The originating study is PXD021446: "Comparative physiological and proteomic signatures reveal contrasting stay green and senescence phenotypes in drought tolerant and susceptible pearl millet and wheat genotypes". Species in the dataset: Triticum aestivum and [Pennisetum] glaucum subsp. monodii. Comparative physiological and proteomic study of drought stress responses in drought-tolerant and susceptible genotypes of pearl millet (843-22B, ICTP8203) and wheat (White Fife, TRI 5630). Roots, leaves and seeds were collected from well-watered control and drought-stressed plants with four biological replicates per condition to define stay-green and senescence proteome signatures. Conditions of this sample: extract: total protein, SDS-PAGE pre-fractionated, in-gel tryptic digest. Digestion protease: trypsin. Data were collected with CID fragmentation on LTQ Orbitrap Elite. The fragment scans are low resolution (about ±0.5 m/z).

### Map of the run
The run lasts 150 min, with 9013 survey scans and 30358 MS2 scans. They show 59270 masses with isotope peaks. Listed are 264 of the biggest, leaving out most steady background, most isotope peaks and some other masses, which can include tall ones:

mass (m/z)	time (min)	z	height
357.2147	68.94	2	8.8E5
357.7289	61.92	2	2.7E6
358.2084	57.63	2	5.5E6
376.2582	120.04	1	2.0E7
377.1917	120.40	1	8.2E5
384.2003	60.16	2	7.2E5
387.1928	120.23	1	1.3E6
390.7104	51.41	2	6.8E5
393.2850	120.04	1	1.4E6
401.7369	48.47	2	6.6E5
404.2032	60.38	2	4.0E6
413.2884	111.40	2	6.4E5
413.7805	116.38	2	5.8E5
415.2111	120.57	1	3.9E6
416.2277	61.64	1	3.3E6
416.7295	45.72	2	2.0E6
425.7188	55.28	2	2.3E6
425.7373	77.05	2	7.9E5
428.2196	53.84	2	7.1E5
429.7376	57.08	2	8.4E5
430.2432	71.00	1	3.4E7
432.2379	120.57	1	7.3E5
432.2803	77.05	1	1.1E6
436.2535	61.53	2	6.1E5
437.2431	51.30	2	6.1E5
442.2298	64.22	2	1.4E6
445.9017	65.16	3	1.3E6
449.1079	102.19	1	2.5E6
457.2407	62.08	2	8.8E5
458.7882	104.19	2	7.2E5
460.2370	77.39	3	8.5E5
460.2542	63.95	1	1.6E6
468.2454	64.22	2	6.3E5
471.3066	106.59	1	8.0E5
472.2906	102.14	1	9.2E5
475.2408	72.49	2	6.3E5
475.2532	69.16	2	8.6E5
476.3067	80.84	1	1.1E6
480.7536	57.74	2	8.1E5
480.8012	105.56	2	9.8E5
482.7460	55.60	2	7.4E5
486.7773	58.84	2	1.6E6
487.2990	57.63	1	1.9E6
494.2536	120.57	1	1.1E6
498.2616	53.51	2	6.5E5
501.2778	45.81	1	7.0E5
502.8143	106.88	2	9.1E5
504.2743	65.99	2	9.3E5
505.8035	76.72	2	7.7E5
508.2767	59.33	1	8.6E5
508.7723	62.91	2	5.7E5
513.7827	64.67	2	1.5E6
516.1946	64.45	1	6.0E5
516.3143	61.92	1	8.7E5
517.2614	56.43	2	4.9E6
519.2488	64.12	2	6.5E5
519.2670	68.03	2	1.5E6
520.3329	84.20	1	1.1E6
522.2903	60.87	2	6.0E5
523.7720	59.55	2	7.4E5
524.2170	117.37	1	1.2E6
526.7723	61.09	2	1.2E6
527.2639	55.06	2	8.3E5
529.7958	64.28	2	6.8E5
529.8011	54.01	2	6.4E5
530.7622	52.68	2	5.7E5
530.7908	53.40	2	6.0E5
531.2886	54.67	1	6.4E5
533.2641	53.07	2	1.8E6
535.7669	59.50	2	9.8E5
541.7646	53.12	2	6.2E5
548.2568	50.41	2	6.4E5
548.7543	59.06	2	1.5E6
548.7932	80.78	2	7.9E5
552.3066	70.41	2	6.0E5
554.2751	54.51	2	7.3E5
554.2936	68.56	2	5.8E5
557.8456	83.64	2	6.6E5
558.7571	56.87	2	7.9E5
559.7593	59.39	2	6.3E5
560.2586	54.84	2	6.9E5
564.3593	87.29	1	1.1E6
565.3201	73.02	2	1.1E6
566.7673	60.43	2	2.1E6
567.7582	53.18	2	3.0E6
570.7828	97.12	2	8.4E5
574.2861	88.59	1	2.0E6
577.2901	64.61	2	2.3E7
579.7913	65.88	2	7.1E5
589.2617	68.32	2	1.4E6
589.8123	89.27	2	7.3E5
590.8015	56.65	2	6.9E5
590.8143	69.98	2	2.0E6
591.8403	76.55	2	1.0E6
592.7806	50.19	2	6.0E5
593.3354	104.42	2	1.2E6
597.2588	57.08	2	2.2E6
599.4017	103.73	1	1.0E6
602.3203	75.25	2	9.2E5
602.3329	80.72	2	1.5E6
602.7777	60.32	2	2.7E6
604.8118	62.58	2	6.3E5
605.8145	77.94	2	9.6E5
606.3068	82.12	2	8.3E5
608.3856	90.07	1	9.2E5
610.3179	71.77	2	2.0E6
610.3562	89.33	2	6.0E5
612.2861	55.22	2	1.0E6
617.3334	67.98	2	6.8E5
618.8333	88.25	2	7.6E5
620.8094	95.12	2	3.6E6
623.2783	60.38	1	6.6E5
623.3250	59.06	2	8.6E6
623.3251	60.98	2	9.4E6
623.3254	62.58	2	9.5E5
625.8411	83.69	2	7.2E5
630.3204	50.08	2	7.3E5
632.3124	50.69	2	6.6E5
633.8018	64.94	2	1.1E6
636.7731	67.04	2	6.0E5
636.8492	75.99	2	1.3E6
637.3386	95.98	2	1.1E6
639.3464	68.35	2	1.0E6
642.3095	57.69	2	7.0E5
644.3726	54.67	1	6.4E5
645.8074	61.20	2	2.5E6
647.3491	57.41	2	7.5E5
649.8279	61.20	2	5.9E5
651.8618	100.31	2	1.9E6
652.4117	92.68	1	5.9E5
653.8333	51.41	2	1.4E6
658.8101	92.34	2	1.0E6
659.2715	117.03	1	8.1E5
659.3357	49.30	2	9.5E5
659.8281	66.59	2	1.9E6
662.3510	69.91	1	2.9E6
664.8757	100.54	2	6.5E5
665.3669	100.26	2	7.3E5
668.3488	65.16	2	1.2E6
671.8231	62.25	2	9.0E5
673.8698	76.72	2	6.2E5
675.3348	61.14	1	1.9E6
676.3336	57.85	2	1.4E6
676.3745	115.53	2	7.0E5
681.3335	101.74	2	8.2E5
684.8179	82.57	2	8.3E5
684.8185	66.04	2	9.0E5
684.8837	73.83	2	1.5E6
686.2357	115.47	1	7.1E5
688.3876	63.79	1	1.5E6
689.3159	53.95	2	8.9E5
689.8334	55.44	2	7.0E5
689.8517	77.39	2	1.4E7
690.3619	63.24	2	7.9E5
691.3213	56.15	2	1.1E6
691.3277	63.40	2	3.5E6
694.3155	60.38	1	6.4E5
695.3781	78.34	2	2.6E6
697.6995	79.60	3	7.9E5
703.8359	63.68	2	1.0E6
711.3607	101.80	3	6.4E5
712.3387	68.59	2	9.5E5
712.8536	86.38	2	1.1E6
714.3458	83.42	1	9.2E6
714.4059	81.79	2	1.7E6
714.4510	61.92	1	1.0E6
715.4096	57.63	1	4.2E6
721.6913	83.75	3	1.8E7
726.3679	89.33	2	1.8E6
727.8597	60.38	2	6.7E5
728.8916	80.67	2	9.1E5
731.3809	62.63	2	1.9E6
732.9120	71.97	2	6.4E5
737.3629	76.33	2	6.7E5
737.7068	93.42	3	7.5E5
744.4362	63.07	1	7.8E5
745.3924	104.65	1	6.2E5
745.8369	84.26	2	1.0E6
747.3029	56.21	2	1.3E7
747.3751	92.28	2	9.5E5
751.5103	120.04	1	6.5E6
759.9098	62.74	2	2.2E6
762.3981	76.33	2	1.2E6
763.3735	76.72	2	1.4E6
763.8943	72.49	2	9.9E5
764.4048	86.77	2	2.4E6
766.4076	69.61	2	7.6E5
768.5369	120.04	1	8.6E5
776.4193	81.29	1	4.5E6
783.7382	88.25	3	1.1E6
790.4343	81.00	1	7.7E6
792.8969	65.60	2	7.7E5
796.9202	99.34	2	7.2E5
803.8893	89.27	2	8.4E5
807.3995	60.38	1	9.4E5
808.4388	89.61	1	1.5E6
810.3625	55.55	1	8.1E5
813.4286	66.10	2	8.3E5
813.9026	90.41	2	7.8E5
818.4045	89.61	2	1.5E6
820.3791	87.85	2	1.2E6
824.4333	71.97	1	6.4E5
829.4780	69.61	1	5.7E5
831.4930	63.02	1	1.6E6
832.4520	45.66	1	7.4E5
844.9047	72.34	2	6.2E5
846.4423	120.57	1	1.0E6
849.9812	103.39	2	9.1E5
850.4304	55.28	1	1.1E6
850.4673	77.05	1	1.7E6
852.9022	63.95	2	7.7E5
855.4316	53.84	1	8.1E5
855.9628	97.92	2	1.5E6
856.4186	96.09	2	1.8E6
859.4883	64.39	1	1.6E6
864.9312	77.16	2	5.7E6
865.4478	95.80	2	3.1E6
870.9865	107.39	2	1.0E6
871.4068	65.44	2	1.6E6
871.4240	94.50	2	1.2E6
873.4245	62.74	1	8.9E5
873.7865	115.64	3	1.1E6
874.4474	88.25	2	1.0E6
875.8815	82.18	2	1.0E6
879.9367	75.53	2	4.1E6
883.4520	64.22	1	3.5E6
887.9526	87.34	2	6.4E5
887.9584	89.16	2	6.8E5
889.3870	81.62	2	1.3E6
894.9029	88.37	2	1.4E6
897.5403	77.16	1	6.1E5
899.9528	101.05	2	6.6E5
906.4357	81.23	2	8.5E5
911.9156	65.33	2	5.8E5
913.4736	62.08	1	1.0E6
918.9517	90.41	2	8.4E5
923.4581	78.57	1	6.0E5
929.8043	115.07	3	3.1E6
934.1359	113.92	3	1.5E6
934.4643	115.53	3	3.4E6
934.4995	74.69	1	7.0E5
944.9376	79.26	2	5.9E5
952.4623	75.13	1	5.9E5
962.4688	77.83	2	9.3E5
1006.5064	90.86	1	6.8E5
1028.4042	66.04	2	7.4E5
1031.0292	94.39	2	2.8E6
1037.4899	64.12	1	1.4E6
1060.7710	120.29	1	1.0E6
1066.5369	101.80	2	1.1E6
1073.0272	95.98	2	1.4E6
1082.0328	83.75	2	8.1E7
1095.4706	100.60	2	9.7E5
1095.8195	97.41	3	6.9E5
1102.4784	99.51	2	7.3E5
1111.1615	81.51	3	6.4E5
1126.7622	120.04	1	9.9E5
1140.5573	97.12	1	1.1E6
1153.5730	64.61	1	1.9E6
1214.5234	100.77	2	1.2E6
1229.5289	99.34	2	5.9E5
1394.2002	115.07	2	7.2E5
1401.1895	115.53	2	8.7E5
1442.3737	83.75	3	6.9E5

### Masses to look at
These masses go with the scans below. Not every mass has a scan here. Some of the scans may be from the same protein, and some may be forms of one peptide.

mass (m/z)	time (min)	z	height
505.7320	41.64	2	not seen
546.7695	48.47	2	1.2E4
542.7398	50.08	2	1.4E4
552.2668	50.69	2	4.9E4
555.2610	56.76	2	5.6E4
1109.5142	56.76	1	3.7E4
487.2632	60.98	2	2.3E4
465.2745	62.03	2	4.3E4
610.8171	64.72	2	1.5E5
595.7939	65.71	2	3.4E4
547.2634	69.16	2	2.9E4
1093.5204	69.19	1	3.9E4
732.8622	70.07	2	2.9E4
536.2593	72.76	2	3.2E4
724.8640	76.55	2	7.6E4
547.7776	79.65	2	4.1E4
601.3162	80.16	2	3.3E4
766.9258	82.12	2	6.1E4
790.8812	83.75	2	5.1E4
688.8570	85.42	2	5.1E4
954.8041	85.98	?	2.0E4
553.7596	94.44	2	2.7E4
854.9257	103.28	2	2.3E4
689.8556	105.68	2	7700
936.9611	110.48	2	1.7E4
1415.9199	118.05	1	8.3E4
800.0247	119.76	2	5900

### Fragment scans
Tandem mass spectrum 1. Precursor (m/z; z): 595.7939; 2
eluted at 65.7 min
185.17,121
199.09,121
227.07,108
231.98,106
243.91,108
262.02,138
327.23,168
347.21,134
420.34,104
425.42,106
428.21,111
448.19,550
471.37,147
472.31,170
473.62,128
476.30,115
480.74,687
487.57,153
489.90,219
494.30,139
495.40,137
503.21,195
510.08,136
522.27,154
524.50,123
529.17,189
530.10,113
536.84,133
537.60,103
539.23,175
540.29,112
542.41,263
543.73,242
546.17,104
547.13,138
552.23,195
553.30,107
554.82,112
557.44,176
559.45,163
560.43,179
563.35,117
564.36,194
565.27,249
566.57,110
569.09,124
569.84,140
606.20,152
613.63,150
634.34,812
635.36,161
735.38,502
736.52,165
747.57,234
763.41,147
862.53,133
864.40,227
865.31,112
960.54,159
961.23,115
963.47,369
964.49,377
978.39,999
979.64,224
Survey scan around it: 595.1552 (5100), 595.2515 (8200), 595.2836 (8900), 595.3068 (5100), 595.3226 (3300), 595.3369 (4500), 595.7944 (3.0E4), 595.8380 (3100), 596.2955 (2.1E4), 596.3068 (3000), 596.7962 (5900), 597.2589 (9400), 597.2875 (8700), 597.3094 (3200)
First choice: VLNETWTDGR - 0.99
Labelled peaks: {"978.39": "y8", "634.34": "y5", "480.74": "y8-H2O 2+", "448.19": "y4", "735.38": "y6", "864.40": "y7", "489.90": "y8 2+", "539.23": "b5-H2O", "327.23": "b3", "736.52": "y6 13C", "635.36": "y5 13C", "347.21": "y3", "185.17": "a2", "865.31": "y7 13C", "428.21": "a4"}

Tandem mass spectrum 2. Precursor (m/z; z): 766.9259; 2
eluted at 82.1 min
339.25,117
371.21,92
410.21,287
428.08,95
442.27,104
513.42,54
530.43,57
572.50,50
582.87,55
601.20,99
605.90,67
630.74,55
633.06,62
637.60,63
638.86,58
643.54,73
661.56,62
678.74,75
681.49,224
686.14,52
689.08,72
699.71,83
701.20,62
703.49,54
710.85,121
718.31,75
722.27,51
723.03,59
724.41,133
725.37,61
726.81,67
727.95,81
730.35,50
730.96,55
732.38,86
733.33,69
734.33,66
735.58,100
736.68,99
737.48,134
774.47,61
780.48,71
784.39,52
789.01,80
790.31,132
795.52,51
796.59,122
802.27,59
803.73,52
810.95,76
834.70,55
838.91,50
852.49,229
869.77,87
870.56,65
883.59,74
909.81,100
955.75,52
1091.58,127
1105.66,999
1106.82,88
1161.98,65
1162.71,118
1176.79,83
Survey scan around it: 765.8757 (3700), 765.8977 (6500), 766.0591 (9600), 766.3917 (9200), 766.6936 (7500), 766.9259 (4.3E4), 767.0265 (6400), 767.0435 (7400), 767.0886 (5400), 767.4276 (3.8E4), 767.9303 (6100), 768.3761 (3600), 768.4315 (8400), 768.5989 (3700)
First choice: [+42.0106]-AAATAPVEVPAAAPVR - 0.99
Labelled peaks: {"1105.66": "y11", "410.21": "b5-H2O", "852.49": "b9", "681.49": "y7", "1091.58": "b12", "1162.71": "b13", "339.25": "b4-H2O", "442.27": "y4", "428.08": "b5", "371.21": "y3", "1106.82": "y11 13C", "1176.79": "y12", "780.48": "y8", "513.42": "y5"}

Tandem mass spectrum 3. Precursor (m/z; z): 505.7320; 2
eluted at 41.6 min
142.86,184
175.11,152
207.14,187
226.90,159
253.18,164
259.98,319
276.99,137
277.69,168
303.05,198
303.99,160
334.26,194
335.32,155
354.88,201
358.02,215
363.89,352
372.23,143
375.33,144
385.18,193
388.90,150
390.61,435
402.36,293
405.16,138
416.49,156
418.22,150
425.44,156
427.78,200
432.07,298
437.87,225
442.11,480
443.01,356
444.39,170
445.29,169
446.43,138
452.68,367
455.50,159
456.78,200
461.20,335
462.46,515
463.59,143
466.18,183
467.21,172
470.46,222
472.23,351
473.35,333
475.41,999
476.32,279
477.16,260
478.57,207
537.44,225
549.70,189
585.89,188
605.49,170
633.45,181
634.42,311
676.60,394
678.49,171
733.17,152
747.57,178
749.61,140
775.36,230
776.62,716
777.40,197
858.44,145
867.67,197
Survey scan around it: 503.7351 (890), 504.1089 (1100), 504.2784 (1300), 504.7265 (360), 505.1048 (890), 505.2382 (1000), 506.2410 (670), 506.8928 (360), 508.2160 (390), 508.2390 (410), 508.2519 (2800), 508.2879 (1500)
First choice: unknown

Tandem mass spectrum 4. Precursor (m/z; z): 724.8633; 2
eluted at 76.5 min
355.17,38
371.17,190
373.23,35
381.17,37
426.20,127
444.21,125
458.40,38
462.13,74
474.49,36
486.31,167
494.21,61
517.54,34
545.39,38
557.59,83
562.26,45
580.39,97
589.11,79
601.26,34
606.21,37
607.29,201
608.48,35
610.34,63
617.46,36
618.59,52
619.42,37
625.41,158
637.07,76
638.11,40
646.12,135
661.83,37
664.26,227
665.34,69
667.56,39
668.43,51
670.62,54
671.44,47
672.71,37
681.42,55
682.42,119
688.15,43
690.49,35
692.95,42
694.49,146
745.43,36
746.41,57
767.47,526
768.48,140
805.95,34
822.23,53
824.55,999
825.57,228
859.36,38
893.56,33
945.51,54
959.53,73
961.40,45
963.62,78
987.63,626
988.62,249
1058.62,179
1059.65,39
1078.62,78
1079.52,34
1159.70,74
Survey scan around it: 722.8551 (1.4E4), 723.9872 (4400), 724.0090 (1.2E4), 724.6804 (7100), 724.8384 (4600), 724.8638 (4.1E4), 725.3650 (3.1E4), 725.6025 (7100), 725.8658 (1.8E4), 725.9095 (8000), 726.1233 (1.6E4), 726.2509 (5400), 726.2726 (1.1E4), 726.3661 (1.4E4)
First choice: SAMTAYGPLADPVR - 0.99
Labelled peaks: {"824.55": "y8", "987.63": "y9", "767.47": "y7", "988.62": "y9 13C", "825.57": "y8 13C", "607.29": "b6-H2O", "371.17": "y3", "1058.62": "y10", "486.31": "y4", "625.41": "b6", "768.48": "y7 13C", "646.12": "y12 2+", "444.21": "b5-H2O", "682.42": "b7", "580.39": "y11 2+", "1078.62": "b11", "963.62": "b10", "1159.70": "y11", "681.42": "y13 2+", "945.51": "b10-H2O", "670.62": "y6", "1059.65": "y10 13C", "608.48": "b6-H2O 13C", "373.23": "b4-H2O", "1079.52": "b11 13C"}

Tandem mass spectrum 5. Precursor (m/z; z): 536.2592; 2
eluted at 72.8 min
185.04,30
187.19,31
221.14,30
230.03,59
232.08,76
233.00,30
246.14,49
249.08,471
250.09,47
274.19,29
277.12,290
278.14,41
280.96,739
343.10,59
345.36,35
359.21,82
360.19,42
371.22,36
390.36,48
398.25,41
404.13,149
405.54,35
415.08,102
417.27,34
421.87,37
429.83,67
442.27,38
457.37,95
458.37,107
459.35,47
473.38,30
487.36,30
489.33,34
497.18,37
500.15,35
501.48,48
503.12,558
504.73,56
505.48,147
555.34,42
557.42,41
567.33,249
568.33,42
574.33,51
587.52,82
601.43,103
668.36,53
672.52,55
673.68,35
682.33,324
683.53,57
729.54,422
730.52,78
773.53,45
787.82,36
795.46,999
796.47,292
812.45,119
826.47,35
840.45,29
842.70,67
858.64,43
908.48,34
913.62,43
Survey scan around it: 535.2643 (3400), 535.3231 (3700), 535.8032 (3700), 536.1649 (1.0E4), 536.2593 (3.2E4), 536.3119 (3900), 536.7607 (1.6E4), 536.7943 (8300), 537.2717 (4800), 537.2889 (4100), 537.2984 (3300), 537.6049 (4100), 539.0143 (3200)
First choice: YILDYGDGR - 0.99
Labelled peaks: {"795.46": "y7", "249.08": "a2", "682.33": "y6", "796.47": "y7 13C", "277.12": "b2", "567.33": "y5", "404.13": "y4", "505.48": "b4", "812.45": "a7", "232.08": "y2", "668.36": "b5", "390.36": "b3", "568.33": "y5 13C", "908.48": "y8", "487.36": "b4-H2O", "840.45": "b7"}

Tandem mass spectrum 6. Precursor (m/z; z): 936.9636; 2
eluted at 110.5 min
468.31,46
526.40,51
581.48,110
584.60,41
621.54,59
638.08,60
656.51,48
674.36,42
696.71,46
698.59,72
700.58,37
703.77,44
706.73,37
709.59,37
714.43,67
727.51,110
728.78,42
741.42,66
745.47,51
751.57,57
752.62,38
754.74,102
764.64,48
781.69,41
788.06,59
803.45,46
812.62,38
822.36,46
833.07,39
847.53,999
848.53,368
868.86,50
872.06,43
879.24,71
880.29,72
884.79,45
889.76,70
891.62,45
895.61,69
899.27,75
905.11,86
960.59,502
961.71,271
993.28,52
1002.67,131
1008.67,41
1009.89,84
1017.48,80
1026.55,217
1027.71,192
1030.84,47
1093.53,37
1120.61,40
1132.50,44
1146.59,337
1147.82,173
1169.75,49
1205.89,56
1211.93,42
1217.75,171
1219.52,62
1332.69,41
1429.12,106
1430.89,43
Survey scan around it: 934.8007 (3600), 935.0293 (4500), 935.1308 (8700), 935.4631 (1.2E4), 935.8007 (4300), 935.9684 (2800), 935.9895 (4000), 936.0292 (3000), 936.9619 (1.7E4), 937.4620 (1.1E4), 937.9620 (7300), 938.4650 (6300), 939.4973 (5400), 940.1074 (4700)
First choice: SQDDPLAWLPEGFLER - 0.90
Labelled peaks: {"847.53": "y7", "960.59": "y8", "848.53": "y7 13C", "1146.59": "y9", "961.71": "y8 13C", "1026.55": "b9", "1217.75": "y10", "727.51": "b7", "714.43": "y12 2+", "621.54": "y5", "656.51": "b6"}

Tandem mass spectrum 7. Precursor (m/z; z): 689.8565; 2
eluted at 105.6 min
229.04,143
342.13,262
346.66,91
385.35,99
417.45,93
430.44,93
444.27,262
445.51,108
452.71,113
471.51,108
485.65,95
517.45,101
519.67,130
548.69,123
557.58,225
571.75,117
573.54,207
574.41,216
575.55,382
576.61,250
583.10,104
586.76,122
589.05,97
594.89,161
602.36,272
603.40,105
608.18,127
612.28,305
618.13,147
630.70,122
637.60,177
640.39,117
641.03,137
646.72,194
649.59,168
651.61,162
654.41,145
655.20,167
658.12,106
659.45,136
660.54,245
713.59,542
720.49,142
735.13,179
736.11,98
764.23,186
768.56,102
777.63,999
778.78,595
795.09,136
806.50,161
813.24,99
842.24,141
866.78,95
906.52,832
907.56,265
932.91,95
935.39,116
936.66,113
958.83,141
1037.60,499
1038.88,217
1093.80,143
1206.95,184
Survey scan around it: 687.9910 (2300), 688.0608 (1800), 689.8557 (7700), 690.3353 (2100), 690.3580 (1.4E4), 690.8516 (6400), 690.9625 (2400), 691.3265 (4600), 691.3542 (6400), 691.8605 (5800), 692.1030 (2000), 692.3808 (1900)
First choice: DLLMEGFEGLVR - 0.99
Labelled peaks: {"777.63": "y7", "906.52": "y8", "778.78": "y7 13C", "1037.60": "y9", "602.36": "b5", "907.56": "y8 13C", "444.27": "y4", "342.13": "b3", "574.41": "a5", "573.54": "y5", "806.50": "b7", "229.04": "b2", "720.49": "y6", "659.45": "b6", "935.39": "b8", "603.40": "b5 13C"}

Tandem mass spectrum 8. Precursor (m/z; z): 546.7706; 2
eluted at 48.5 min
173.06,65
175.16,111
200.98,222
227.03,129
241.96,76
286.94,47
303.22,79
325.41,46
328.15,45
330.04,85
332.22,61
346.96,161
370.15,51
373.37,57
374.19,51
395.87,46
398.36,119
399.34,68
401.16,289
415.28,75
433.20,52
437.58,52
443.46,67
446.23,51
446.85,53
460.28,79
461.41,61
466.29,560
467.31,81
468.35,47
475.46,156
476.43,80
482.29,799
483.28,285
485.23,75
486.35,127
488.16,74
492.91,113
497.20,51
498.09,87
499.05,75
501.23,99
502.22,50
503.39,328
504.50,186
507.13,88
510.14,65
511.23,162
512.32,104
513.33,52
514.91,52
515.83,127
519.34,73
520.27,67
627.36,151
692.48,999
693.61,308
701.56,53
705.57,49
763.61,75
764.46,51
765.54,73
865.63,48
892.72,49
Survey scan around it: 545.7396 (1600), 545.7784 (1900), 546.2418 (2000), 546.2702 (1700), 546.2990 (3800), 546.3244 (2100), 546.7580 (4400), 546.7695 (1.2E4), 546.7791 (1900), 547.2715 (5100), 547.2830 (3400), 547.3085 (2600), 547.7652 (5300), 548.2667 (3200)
First choice: AEEAPEPPPR - 0.99
Labelled peaks: {"692.48": "y6", "466.29": "y4", "693.61": "y6 13C", "401.16": "b4", "200.98": "b2", "511.23": "y9 2+", "346.96": "y6 2+", "627.36": "b6", "175.16": "y1", "498.09": "b5", "330.04": "b3", "467.31": "y4 13C", "173.06": "a2"}

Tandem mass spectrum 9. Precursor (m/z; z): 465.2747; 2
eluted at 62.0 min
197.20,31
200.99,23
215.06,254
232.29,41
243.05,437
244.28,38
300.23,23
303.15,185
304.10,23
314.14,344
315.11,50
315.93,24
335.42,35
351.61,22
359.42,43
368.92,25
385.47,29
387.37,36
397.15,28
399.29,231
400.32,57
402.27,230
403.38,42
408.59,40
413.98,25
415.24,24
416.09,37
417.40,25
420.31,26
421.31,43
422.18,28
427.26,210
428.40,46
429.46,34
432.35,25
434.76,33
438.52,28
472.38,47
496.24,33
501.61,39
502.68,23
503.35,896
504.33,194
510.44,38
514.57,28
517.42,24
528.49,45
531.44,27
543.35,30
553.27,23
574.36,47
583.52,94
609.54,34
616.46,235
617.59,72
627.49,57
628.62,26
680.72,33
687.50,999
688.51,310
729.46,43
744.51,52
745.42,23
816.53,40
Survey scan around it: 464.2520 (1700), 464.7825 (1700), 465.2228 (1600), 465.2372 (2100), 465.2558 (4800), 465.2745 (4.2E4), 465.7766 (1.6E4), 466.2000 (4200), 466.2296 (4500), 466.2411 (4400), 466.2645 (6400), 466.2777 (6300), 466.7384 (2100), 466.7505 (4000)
First choice: LEAITVAGR - 0.99
Labelled peaks: {"687.50": "y7", "503.35": "y5", "243.05": "b2", "314.14": "b3", "688.51": "y7 13C", "215.06": "a2 or y2-NH3", "616.46": "y6", "399.29": "a4", "402.27": "y4", "427.26": "b4", "504.33": "y5 13C", "303.15": "y3", "617.59": "y6 13C", "627.49": "b6", "428.40": "b4 13C", "528.49": "b5", "403.38": "y4 13C", "232.29": "y2", "816.53": "y8", "628.62": "b6 13C"}

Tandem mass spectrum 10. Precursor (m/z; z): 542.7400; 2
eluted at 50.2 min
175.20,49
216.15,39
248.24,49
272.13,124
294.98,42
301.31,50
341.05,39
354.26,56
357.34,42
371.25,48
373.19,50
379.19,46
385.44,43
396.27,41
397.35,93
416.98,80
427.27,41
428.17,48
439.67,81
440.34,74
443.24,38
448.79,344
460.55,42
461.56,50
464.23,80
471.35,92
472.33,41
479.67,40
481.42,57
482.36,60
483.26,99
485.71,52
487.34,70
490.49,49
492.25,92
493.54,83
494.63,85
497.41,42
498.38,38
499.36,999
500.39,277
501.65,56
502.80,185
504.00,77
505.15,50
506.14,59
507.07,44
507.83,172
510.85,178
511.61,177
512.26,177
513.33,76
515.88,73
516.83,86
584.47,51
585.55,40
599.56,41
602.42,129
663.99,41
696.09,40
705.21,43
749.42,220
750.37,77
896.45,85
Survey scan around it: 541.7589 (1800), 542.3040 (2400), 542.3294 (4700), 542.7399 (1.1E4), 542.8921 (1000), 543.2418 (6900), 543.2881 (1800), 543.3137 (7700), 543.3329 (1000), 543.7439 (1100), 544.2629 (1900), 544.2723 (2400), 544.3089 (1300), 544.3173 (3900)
First choice: TSM[+15.9949]FDNTPR - 0.99
Labelled peaks: {"448.79": "y7 2+", "749.42": "y6", "602.42": "y5", "272.13": "y2", "483.26": "b4", "492.25": "y8 2+", "896.45": "y7", "750.37": "y6 13C", "487.34": "y4", "373.19": "y3", "175.20": "y1"}

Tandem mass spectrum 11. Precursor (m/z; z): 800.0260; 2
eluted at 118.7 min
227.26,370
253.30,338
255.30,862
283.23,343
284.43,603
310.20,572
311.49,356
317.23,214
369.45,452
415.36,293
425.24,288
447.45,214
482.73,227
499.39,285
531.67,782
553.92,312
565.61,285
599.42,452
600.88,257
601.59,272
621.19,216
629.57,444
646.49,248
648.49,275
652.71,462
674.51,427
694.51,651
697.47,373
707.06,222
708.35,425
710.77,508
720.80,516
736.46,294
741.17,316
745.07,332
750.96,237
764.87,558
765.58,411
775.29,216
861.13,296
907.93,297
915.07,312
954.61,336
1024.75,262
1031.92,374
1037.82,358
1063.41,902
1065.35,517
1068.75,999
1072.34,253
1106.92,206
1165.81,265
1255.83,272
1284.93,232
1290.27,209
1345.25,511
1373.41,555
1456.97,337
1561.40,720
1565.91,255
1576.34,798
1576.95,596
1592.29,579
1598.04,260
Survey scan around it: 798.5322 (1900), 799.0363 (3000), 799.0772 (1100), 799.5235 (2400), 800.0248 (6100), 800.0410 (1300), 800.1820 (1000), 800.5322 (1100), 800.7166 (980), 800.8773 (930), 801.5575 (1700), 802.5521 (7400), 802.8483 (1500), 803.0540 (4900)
First choice: unassigned

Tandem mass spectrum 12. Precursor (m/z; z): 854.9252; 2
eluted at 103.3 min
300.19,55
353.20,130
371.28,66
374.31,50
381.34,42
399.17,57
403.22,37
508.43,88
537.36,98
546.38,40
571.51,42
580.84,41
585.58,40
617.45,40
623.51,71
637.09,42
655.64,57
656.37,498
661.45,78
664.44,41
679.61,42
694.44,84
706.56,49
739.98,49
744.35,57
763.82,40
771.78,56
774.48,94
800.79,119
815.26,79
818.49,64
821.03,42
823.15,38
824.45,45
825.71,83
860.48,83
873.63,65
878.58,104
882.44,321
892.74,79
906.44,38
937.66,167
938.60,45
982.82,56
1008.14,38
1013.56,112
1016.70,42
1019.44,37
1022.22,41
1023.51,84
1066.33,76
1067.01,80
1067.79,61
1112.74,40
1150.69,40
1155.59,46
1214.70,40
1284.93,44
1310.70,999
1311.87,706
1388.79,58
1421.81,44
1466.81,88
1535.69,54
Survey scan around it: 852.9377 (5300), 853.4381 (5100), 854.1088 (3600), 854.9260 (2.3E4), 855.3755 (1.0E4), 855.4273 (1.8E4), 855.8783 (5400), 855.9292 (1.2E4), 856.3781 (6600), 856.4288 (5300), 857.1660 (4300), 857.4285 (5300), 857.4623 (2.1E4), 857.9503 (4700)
First choice: ELGVPFEYIEEDLR - 0.99
Labelled peaks: {"1310.70": "y10", "1311.87": "y10 13C", "937.66": "y7", "774.48": "y6", "1466.81": "y12", "661.45": "y5", "371.28": "a4", "399.17": "b4", "300.19": "b3", "938.60": "y7 13C", "1421.81": "b12", "381.34": "b4-H2O", "403.22": "y3"}

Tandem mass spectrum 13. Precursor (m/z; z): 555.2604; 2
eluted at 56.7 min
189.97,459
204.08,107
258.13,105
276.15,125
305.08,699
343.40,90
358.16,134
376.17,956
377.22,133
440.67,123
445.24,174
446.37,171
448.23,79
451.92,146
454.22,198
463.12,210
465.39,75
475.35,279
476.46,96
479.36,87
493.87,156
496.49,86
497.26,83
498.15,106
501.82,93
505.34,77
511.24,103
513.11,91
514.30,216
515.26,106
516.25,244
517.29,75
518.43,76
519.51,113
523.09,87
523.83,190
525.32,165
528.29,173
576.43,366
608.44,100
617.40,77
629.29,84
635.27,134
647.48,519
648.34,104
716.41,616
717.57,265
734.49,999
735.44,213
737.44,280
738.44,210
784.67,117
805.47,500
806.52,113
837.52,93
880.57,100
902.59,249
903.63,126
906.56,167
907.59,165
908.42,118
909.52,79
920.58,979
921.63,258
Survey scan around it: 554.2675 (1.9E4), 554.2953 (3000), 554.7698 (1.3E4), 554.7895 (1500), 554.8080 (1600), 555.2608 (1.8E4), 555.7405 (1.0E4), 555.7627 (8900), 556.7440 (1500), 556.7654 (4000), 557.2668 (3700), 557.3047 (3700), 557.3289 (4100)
First choice: [+42.0106]-M[+15.9949]DASATVATGK - 0.99
Labelled peaks: {"734.49": "y8", "920.58": "y10", "376.17": "b3 or y4", "305.08": "b2 or y3", "647.48": "y7", "805.47": "y9", "189.97": "b1", "576.43": "y6", "475.35": "y5", "921.63": "y10 13C", "516.25": "b5-H2O", "735.44": "y8 13C", "463.12": "b4", "445.24": "b4-H2O", "906.56": "b9", "635.27": "b6", "358.16": "b3-H2O", "806.52": "y9 13C", "204.08": "y2", "648.34": "y7 13C", "476.46": "y5 13C", "617.40": "b6-H2O", "517.29": "b5-H2O 13C"}

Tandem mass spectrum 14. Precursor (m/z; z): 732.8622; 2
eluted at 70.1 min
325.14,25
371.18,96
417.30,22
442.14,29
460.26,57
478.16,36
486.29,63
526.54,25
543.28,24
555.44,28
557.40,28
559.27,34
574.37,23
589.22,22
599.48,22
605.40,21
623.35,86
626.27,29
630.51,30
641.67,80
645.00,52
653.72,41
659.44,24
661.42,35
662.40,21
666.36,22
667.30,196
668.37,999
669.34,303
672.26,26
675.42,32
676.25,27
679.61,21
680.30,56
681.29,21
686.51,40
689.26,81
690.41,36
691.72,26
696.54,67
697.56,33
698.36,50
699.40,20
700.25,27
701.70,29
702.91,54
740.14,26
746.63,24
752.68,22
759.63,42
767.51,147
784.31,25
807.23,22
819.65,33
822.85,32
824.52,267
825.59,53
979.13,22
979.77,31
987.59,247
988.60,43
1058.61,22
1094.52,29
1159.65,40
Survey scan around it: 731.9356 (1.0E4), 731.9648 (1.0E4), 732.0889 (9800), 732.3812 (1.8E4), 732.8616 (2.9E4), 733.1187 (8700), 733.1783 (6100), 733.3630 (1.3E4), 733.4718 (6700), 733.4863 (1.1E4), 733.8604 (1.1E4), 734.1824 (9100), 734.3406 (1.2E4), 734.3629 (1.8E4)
Relative to scan 4, this peptide measures about 16.00 Da heavier. Recurring here: that scan's y3, y4, y7, y8, y9, y10 and y11. Moved by the same mass, divided by the ion's charge: that scan's b7 to 698.36, b11 to 1094.52, y13 2+ to 689.26.
First choice: SAM[+15.9949]TAYGPLADPVR - 0.99
Labelled peaks: {"824.52": "y8", "987.59": "y9", "767.51": "y7", "371.18": "y3", "623.35": "b6-H2O", "689.26": "y13 2+", "486.29": "y4", "460.26": "b5-H2O", "680.30": "b7-H2O", "825.59": "y8 13C", "698.36": "b7", "988.60": "y9 13C", "1159.65": "y11", "478.16": "b5", "1094.52": "b11", "557.40": "y5", "1058.61": "y10", "681.29": "b7-H2O 13C", "699.40": "b7 13C"}

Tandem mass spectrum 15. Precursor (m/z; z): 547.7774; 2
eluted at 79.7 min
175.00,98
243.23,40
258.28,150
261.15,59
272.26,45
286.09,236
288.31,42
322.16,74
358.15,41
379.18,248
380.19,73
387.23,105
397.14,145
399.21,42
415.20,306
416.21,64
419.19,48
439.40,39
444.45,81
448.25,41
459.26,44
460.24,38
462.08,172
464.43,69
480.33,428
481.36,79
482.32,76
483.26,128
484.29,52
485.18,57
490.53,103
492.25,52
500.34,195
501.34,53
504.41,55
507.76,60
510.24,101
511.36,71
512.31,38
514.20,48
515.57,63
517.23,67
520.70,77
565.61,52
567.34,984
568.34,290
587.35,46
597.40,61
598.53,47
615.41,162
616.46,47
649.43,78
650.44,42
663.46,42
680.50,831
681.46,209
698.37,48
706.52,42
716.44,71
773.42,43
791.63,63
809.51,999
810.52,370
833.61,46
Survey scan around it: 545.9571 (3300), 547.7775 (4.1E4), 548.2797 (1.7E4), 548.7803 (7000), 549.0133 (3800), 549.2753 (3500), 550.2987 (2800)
First choice: DGIELSTGFR - 0.99
Labelled peaks: {"809.51": "y7", "567.34": "y5", "680.50": "y6", "480.33": "y4", "810.52": "y7 13C", "415.20": "b4", "568.34": "y5 13C", "379.18": "y3", "286.09": "b3", "681.46": "y6 13C", "500.34": "a5", "462.08": "y8 2+", "615.41": "b6", "258.28": "a3", "397.14": "b4-H2O", "387.23": "a4", "490.53": "y9 2+", "510.24": "b5-H2O", "175.00": "y1", "481.36": "y4 13C", "322.16": "y2", "380.19": "y3 13C", "716.44": "b7", "416.21": "b4 13C", "597.40": "b6-H2O", "698.37": "b7-H2O", "616.46": "b6 13C", "773.42": "b8", "663.46": "y6-NH3"}

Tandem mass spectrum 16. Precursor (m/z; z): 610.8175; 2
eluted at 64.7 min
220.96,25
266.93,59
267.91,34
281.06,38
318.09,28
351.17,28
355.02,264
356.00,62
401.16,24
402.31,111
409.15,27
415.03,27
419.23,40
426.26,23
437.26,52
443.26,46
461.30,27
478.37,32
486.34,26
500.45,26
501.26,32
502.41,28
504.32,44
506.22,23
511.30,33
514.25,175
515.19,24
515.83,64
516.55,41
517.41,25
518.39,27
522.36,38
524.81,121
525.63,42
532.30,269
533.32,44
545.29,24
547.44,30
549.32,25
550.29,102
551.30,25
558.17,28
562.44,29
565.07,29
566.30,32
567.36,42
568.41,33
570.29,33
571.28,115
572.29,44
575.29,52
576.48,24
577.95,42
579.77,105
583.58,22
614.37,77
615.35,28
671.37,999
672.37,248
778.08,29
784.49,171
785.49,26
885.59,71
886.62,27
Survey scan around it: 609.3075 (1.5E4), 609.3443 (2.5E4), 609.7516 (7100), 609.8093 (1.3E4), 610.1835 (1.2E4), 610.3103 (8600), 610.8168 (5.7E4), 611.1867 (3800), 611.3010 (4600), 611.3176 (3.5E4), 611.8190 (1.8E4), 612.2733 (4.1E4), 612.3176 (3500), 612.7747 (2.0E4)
First choice: ATYTLGPDGAVR - 0.99
Labelled peaks: {"671.37": "y7", "532.30": "b5-H2O", "672.37": "y7 13C", "784.49": "y8", "524.81": "y10 2+", "402.31": "y4", "550.29": "b5", "614.37": "y6", "885.59": "y9", "437.26": "b4", "419.23": "b4-H2O", "522.36": "a5", "615.35": "y6 13C", "886.62": "y9 13C", "785.49": "y8 13C", "551.30": "b5 13C"}

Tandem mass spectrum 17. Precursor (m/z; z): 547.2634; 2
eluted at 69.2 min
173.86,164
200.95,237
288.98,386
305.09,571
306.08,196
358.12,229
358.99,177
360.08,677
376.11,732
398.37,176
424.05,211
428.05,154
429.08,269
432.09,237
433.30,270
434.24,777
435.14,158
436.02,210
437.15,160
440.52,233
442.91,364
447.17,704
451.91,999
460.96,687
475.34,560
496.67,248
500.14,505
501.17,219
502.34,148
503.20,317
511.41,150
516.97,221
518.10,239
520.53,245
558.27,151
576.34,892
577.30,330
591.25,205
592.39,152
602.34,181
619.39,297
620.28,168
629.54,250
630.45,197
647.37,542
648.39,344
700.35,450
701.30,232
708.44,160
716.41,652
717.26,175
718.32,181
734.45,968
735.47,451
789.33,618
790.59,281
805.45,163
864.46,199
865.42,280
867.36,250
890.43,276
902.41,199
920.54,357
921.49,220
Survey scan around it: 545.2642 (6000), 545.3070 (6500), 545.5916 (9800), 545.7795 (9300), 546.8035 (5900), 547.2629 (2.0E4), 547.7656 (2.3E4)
Compared with scan 13, this peptide measures about 15.99 Da lighter. The peaks in common include that scan's y5, y6, y7, y8, y9 and y10. Moved by the same mass: that scan's b4 to 447.17, b9 to 890.43.
First choice: [+42.0106]-MDASATVATGK - 0.99
Labelled peaks: {"734.45": "y8", "576.34": "y6", "376.11": "y4", "447.17": "b4", "460.96": "y10 2+", "360.08": "b3", "789.33": "b8", "305.09": "y3", "475.34": "y5", "647.37": "y7", "500.14": "b5-H2O", "735.47": "y8 13C", "700.35": "b7-H2O", "288.98": "b2 or y6 2+", "920.54": "y10", "577.30": "y6 13C", "890.43": "b9", "429.08": "b4-H2O", "518.10": "b5", "701.30": "b7-H2O 13C", "921.49": "y10 13C", "501.17": "b5-H2O 13C", "591.25": "a6", "902.41": "y10-H2O", "718.32": "b7", "805.45": "y9"}

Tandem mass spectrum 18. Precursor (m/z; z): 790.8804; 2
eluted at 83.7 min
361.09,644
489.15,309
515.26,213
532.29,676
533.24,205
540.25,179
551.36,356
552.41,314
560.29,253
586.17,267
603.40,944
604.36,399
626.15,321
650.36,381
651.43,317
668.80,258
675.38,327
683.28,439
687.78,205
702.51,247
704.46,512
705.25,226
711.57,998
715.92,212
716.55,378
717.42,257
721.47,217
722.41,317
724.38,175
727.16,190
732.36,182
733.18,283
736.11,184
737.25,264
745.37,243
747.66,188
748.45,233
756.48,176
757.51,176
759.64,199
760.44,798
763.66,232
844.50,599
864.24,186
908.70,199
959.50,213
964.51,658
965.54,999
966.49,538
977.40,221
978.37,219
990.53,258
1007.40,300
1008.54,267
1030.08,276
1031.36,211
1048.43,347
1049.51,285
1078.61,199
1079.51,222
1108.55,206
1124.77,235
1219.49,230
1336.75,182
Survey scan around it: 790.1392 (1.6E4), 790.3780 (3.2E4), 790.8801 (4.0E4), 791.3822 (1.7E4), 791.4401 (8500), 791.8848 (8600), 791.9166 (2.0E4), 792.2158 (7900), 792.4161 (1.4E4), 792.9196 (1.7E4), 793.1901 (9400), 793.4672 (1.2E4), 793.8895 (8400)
First choice: unidentified

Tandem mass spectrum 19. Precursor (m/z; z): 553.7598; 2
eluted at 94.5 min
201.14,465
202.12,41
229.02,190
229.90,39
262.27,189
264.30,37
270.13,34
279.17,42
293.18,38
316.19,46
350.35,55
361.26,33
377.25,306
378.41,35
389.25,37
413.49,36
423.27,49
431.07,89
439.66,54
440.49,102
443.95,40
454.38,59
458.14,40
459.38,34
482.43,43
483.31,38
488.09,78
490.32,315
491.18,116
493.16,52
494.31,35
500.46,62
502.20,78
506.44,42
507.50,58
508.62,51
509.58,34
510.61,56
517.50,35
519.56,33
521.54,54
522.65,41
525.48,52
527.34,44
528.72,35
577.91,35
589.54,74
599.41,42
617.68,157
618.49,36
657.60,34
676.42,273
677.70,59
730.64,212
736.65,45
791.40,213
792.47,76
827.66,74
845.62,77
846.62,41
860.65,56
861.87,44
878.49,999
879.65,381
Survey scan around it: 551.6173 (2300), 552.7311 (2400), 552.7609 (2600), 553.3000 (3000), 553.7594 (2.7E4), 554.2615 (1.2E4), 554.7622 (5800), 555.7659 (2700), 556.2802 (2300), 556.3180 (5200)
First choice: DISDWLDSR - 0.99
Labelled peaks: {"878.49": "y7", "201.14": "a2", "879.65": "y7 13C", "490.32": "y4", "377.25": "y3", "676.42": "y5", "791.40": "y6", "730.64": "b6", "229.02": "b2", "262.27": "y2", "491.18": "y4 13C", "431.07": "b4 or y7-H2O 2+", "792.47": "y6 13C", "316.19": "b3", "599.41": "b5-H2O", "378.41": "y3 13C"}

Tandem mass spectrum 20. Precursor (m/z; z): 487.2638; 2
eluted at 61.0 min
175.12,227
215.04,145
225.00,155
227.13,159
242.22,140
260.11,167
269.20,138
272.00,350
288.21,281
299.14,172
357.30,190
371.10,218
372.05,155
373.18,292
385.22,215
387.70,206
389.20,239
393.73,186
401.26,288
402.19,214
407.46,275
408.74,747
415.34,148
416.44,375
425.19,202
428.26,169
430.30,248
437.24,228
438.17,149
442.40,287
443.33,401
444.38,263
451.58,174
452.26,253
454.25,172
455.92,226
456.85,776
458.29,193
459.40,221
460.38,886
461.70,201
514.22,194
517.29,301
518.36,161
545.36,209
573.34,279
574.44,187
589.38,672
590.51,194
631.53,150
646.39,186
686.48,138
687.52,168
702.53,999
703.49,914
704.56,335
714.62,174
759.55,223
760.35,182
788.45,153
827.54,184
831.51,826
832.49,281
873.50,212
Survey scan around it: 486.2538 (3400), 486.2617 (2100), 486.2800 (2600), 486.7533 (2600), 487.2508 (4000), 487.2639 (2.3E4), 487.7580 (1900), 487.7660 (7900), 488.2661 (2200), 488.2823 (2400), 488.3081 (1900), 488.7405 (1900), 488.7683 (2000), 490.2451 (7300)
First choice: AAELEAELK - 0.99
Labelled peaks: {"702.53": "y6", "460.38": "y4", "831.51": "y7", "589.38": "y5", "416.44": "y7 2+", "272.00": "b3", "832.49": "y7 13C", "389.20": "y3", "385.22": "b4", "590.51": "y5 13C", "514.22": "b5", "827.54": "b8", "260.11": "y2", "242.22": "y2-H2O"}

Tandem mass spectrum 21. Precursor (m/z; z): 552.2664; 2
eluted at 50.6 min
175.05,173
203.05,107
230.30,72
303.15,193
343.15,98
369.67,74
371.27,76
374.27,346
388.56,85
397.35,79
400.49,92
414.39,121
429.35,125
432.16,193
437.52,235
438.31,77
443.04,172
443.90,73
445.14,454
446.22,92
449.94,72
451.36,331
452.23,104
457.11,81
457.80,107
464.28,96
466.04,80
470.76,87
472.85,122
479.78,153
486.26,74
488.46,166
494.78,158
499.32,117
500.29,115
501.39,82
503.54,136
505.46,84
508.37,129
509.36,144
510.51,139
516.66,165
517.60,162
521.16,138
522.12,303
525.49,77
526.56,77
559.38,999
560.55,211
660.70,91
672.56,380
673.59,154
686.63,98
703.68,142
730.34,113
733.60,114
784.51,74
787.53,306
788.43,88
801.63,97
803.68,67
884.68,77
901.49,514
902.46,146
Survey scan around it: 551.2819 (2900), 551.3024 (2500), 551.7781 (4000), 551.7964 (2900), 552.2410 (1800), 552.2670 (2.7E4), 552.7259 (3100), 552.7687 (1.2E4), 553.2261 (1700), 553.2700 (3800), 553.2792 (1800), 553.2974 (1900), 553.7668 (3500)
First choice: AMNDINAAQR - 0.99
Labelled peaks: {"559.38": "y5", "901.49": "y8", "445.14": "y4", "672.56": "y6", "374.27": "y3", "451.36": "y8 2+", "787.53": "y7", "560.55": "y5 13C", "432.16": "b4", "303.15": "y2", "175.05": "y1 or a2", "673.59": "y6 13C", "902.46": "y8 13C", "730.34": "b7", "203.05": "b2", "446.22": "y4 13C", "788.43": "y7 13C", "784.51": "b8-NH3"}

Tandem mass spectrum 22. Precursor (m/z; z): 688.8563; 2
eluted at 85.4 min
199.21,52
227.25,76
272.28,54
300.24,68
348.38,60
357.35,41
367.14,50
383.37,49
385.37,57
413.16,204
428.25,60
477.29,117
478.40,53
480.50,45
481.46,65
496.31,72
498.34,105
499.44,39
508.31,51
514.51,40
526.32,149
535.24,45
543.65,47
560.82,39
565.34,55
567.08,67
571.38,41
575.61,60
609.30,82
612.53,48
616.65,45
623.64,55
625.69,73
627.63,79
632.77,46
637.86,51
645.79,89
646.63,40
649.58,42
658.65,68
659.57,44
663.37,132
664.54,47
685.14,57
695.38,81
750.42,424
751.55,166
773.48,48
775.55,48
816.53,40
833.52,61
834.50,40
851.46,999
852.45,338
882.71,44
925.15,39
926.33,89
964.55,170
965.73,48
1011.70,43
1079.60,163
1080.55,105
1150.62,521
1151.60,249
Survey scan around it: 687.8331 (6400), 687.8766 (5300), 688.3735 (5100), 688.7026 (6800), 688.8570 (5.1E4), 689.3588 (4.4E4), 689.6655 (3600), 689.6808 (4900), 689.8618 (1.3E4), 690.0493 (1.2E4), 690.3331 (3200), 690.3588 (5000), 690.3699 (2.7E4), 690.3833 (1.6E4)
First choice: LLADITSWENSK - 0.99
Labelled peaks: {"851.46": "y7", "1150.62": "y10", "750.42": "y6", "852.45": "y7 13C", "1151.60": "y10 13C", "413.16": "b4", "964.55": "y8", "751.55": "y6 13C", "1079.60": "y9", "526.32": "b5", "663.37": "y5", "477.29": "y4", "1080.55": "y9 13C", "498.34": "a5", "609.30": "b6-H2O", "227.25": "b2", "833.52": "y7-H2O", "348.38": "y3", "385.37": "a4", "199.21": "a2", "508.31": "b5-H2O", "965.73": "y8 13C", "664.54": "y5 13C"}

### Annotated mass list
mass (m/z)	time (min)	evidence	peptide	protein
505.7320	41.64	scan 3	unknown	-
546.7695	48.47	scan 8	AEEAPEPPPR	NADH:ubiquinone reductase (non-electrogenic) (A0A3B6TWX9)
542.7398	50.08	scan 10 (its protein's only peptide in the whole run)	TSM[+15.9949]FDNTPR	non-reducing end alpha-L-arabinofuranosidase (A0A9R1JDY2) (rests on one peptide)
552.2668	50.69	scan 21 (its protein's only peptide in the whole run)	AMNDINAAQR	Hypersensitive induced response protein 4 (C0KTS8) (rests on one peptide)
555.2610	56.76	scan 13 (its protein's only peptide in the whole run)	[+42.0106]-M[+15.9949]DASATVATGK	Histone H2A (A0A9R1IHT5) (rests on one peptide)
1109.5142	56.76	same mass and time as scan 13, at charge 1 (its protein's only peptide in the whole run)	[+42.0106]-M[+15.9949]DASATVATGK	Histone H2A (A0A9R1IHT5) (rests on one peptide)
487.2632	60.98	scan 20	AAELEAELK	Remorin C-terminal domain-containing protein (A0A9R1IVP4)
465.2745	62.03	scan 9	LEAITVAGR	Peptidase A1 domain-containing protein (A0A3B6RBJ4)
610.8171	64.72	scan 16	ATYTLGPDGAVR	Lipocalin/cytosolic fatty-acid binding domain-containing protein (A0A9R1IBI1)
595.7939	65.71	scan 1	VLNETWTDGR	Lipocalin/cytosolic fatty-acid binding domain-containing protein (A0A9R1IBI1)
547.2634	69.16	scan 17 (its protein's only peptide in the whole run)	[+42.0106]-MDASATVATGK	Histone H2A (A0A9R1IHT5) (rests on one peptide)
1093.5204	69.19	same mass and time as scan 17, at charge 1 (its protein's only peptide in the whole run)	[+42.0106]-MDASATVATGK	Histone H2A (A0A9R1IHT5) (rests on one peptide)
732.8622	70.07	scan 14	SAM[+15.9949]TAYGPLADPVR	Peptidase A1 domain-containing protein (A0A3B6RBJ4)
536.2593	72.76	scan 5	YILDYGDGR	Peptidase A1 domain-containing protein (A0A3B6RBJ4)
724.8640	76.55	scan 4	SAMTAYGPLADPVR	Peptidase A1 domain-containing protein (A0A3B6RBJ4)
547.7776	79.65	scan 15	DGIELSTGFR	NADH:ubiquinone reductase (non-electrogenic) (A0A3B6TWX9)
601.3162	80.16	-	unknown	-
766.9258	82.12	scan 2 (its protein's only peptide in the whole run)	[+42.0106]-AAATAPVEVPAAAPVR	RRM domain-containing protein (A0A3B6T7T8) (rests on one peptide)
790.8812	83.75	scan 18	unknown	-
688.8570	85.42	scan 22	LLADITSWENSK	Remorin C-terminal domain-containing protein (A0A9R1IVP4)
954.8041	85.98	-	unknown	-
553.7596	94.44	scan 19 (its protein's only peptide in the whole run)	DISDWLDSR	Glycosyltransferase (A0A9R1LTM0) (rests on one peptide)
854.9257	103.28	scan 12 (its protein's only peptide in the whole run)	ELGVPFEYIEEDLR	glutathione transferase (A0A9R1F084) (rests on one peptide)
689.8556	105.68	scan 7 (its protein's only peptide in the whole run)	DLLMEGFEGLVR	Uncharacterized protein (A0A9R1LBA9) (rests on one peptide)
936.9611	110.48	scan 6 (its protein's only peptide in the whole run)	SQDDPLAWLPEGFLER	Glycosyltransferase (A0A9R1JDL2) (rests on one peptide)
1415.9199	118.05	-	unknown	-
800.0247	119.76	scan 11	unknown	-

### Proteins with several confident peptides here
- Scans 1 and 16: 2 peptides of Lipocalin/cytosolic fatty-acid binding domain-containing protein (CFC21_084625, A0A9R1IBI1, Triticum aestivum). These scans cover residues 39-60 of its 182 residues.
- Scans 4, 5, 9 and 14: 3 peptides of Peptidase A1 domain-containing protein (LOC123146964, A0A3B6RBJ4, Triticum aestivum). These scans cover residues 220-228, 335-343 and 381-394 of its 477 residues.
- Scans 8 and 15: 2 peptides of NADH:ubiquinone reductase (non-electrogenic) (LOC123165163, A0A3B6TWX9, Triticum aestivum). These scans cover residues 83-92 and 326-335 of its 620 residues.
- Scans 20 and 22: 2 peptides of Remorin C-terminal domain-containing protein (CFC21_011370, A0A9R1IVP4, Triticum aestivum). These scans cover residues 89-109 of its 177 residues.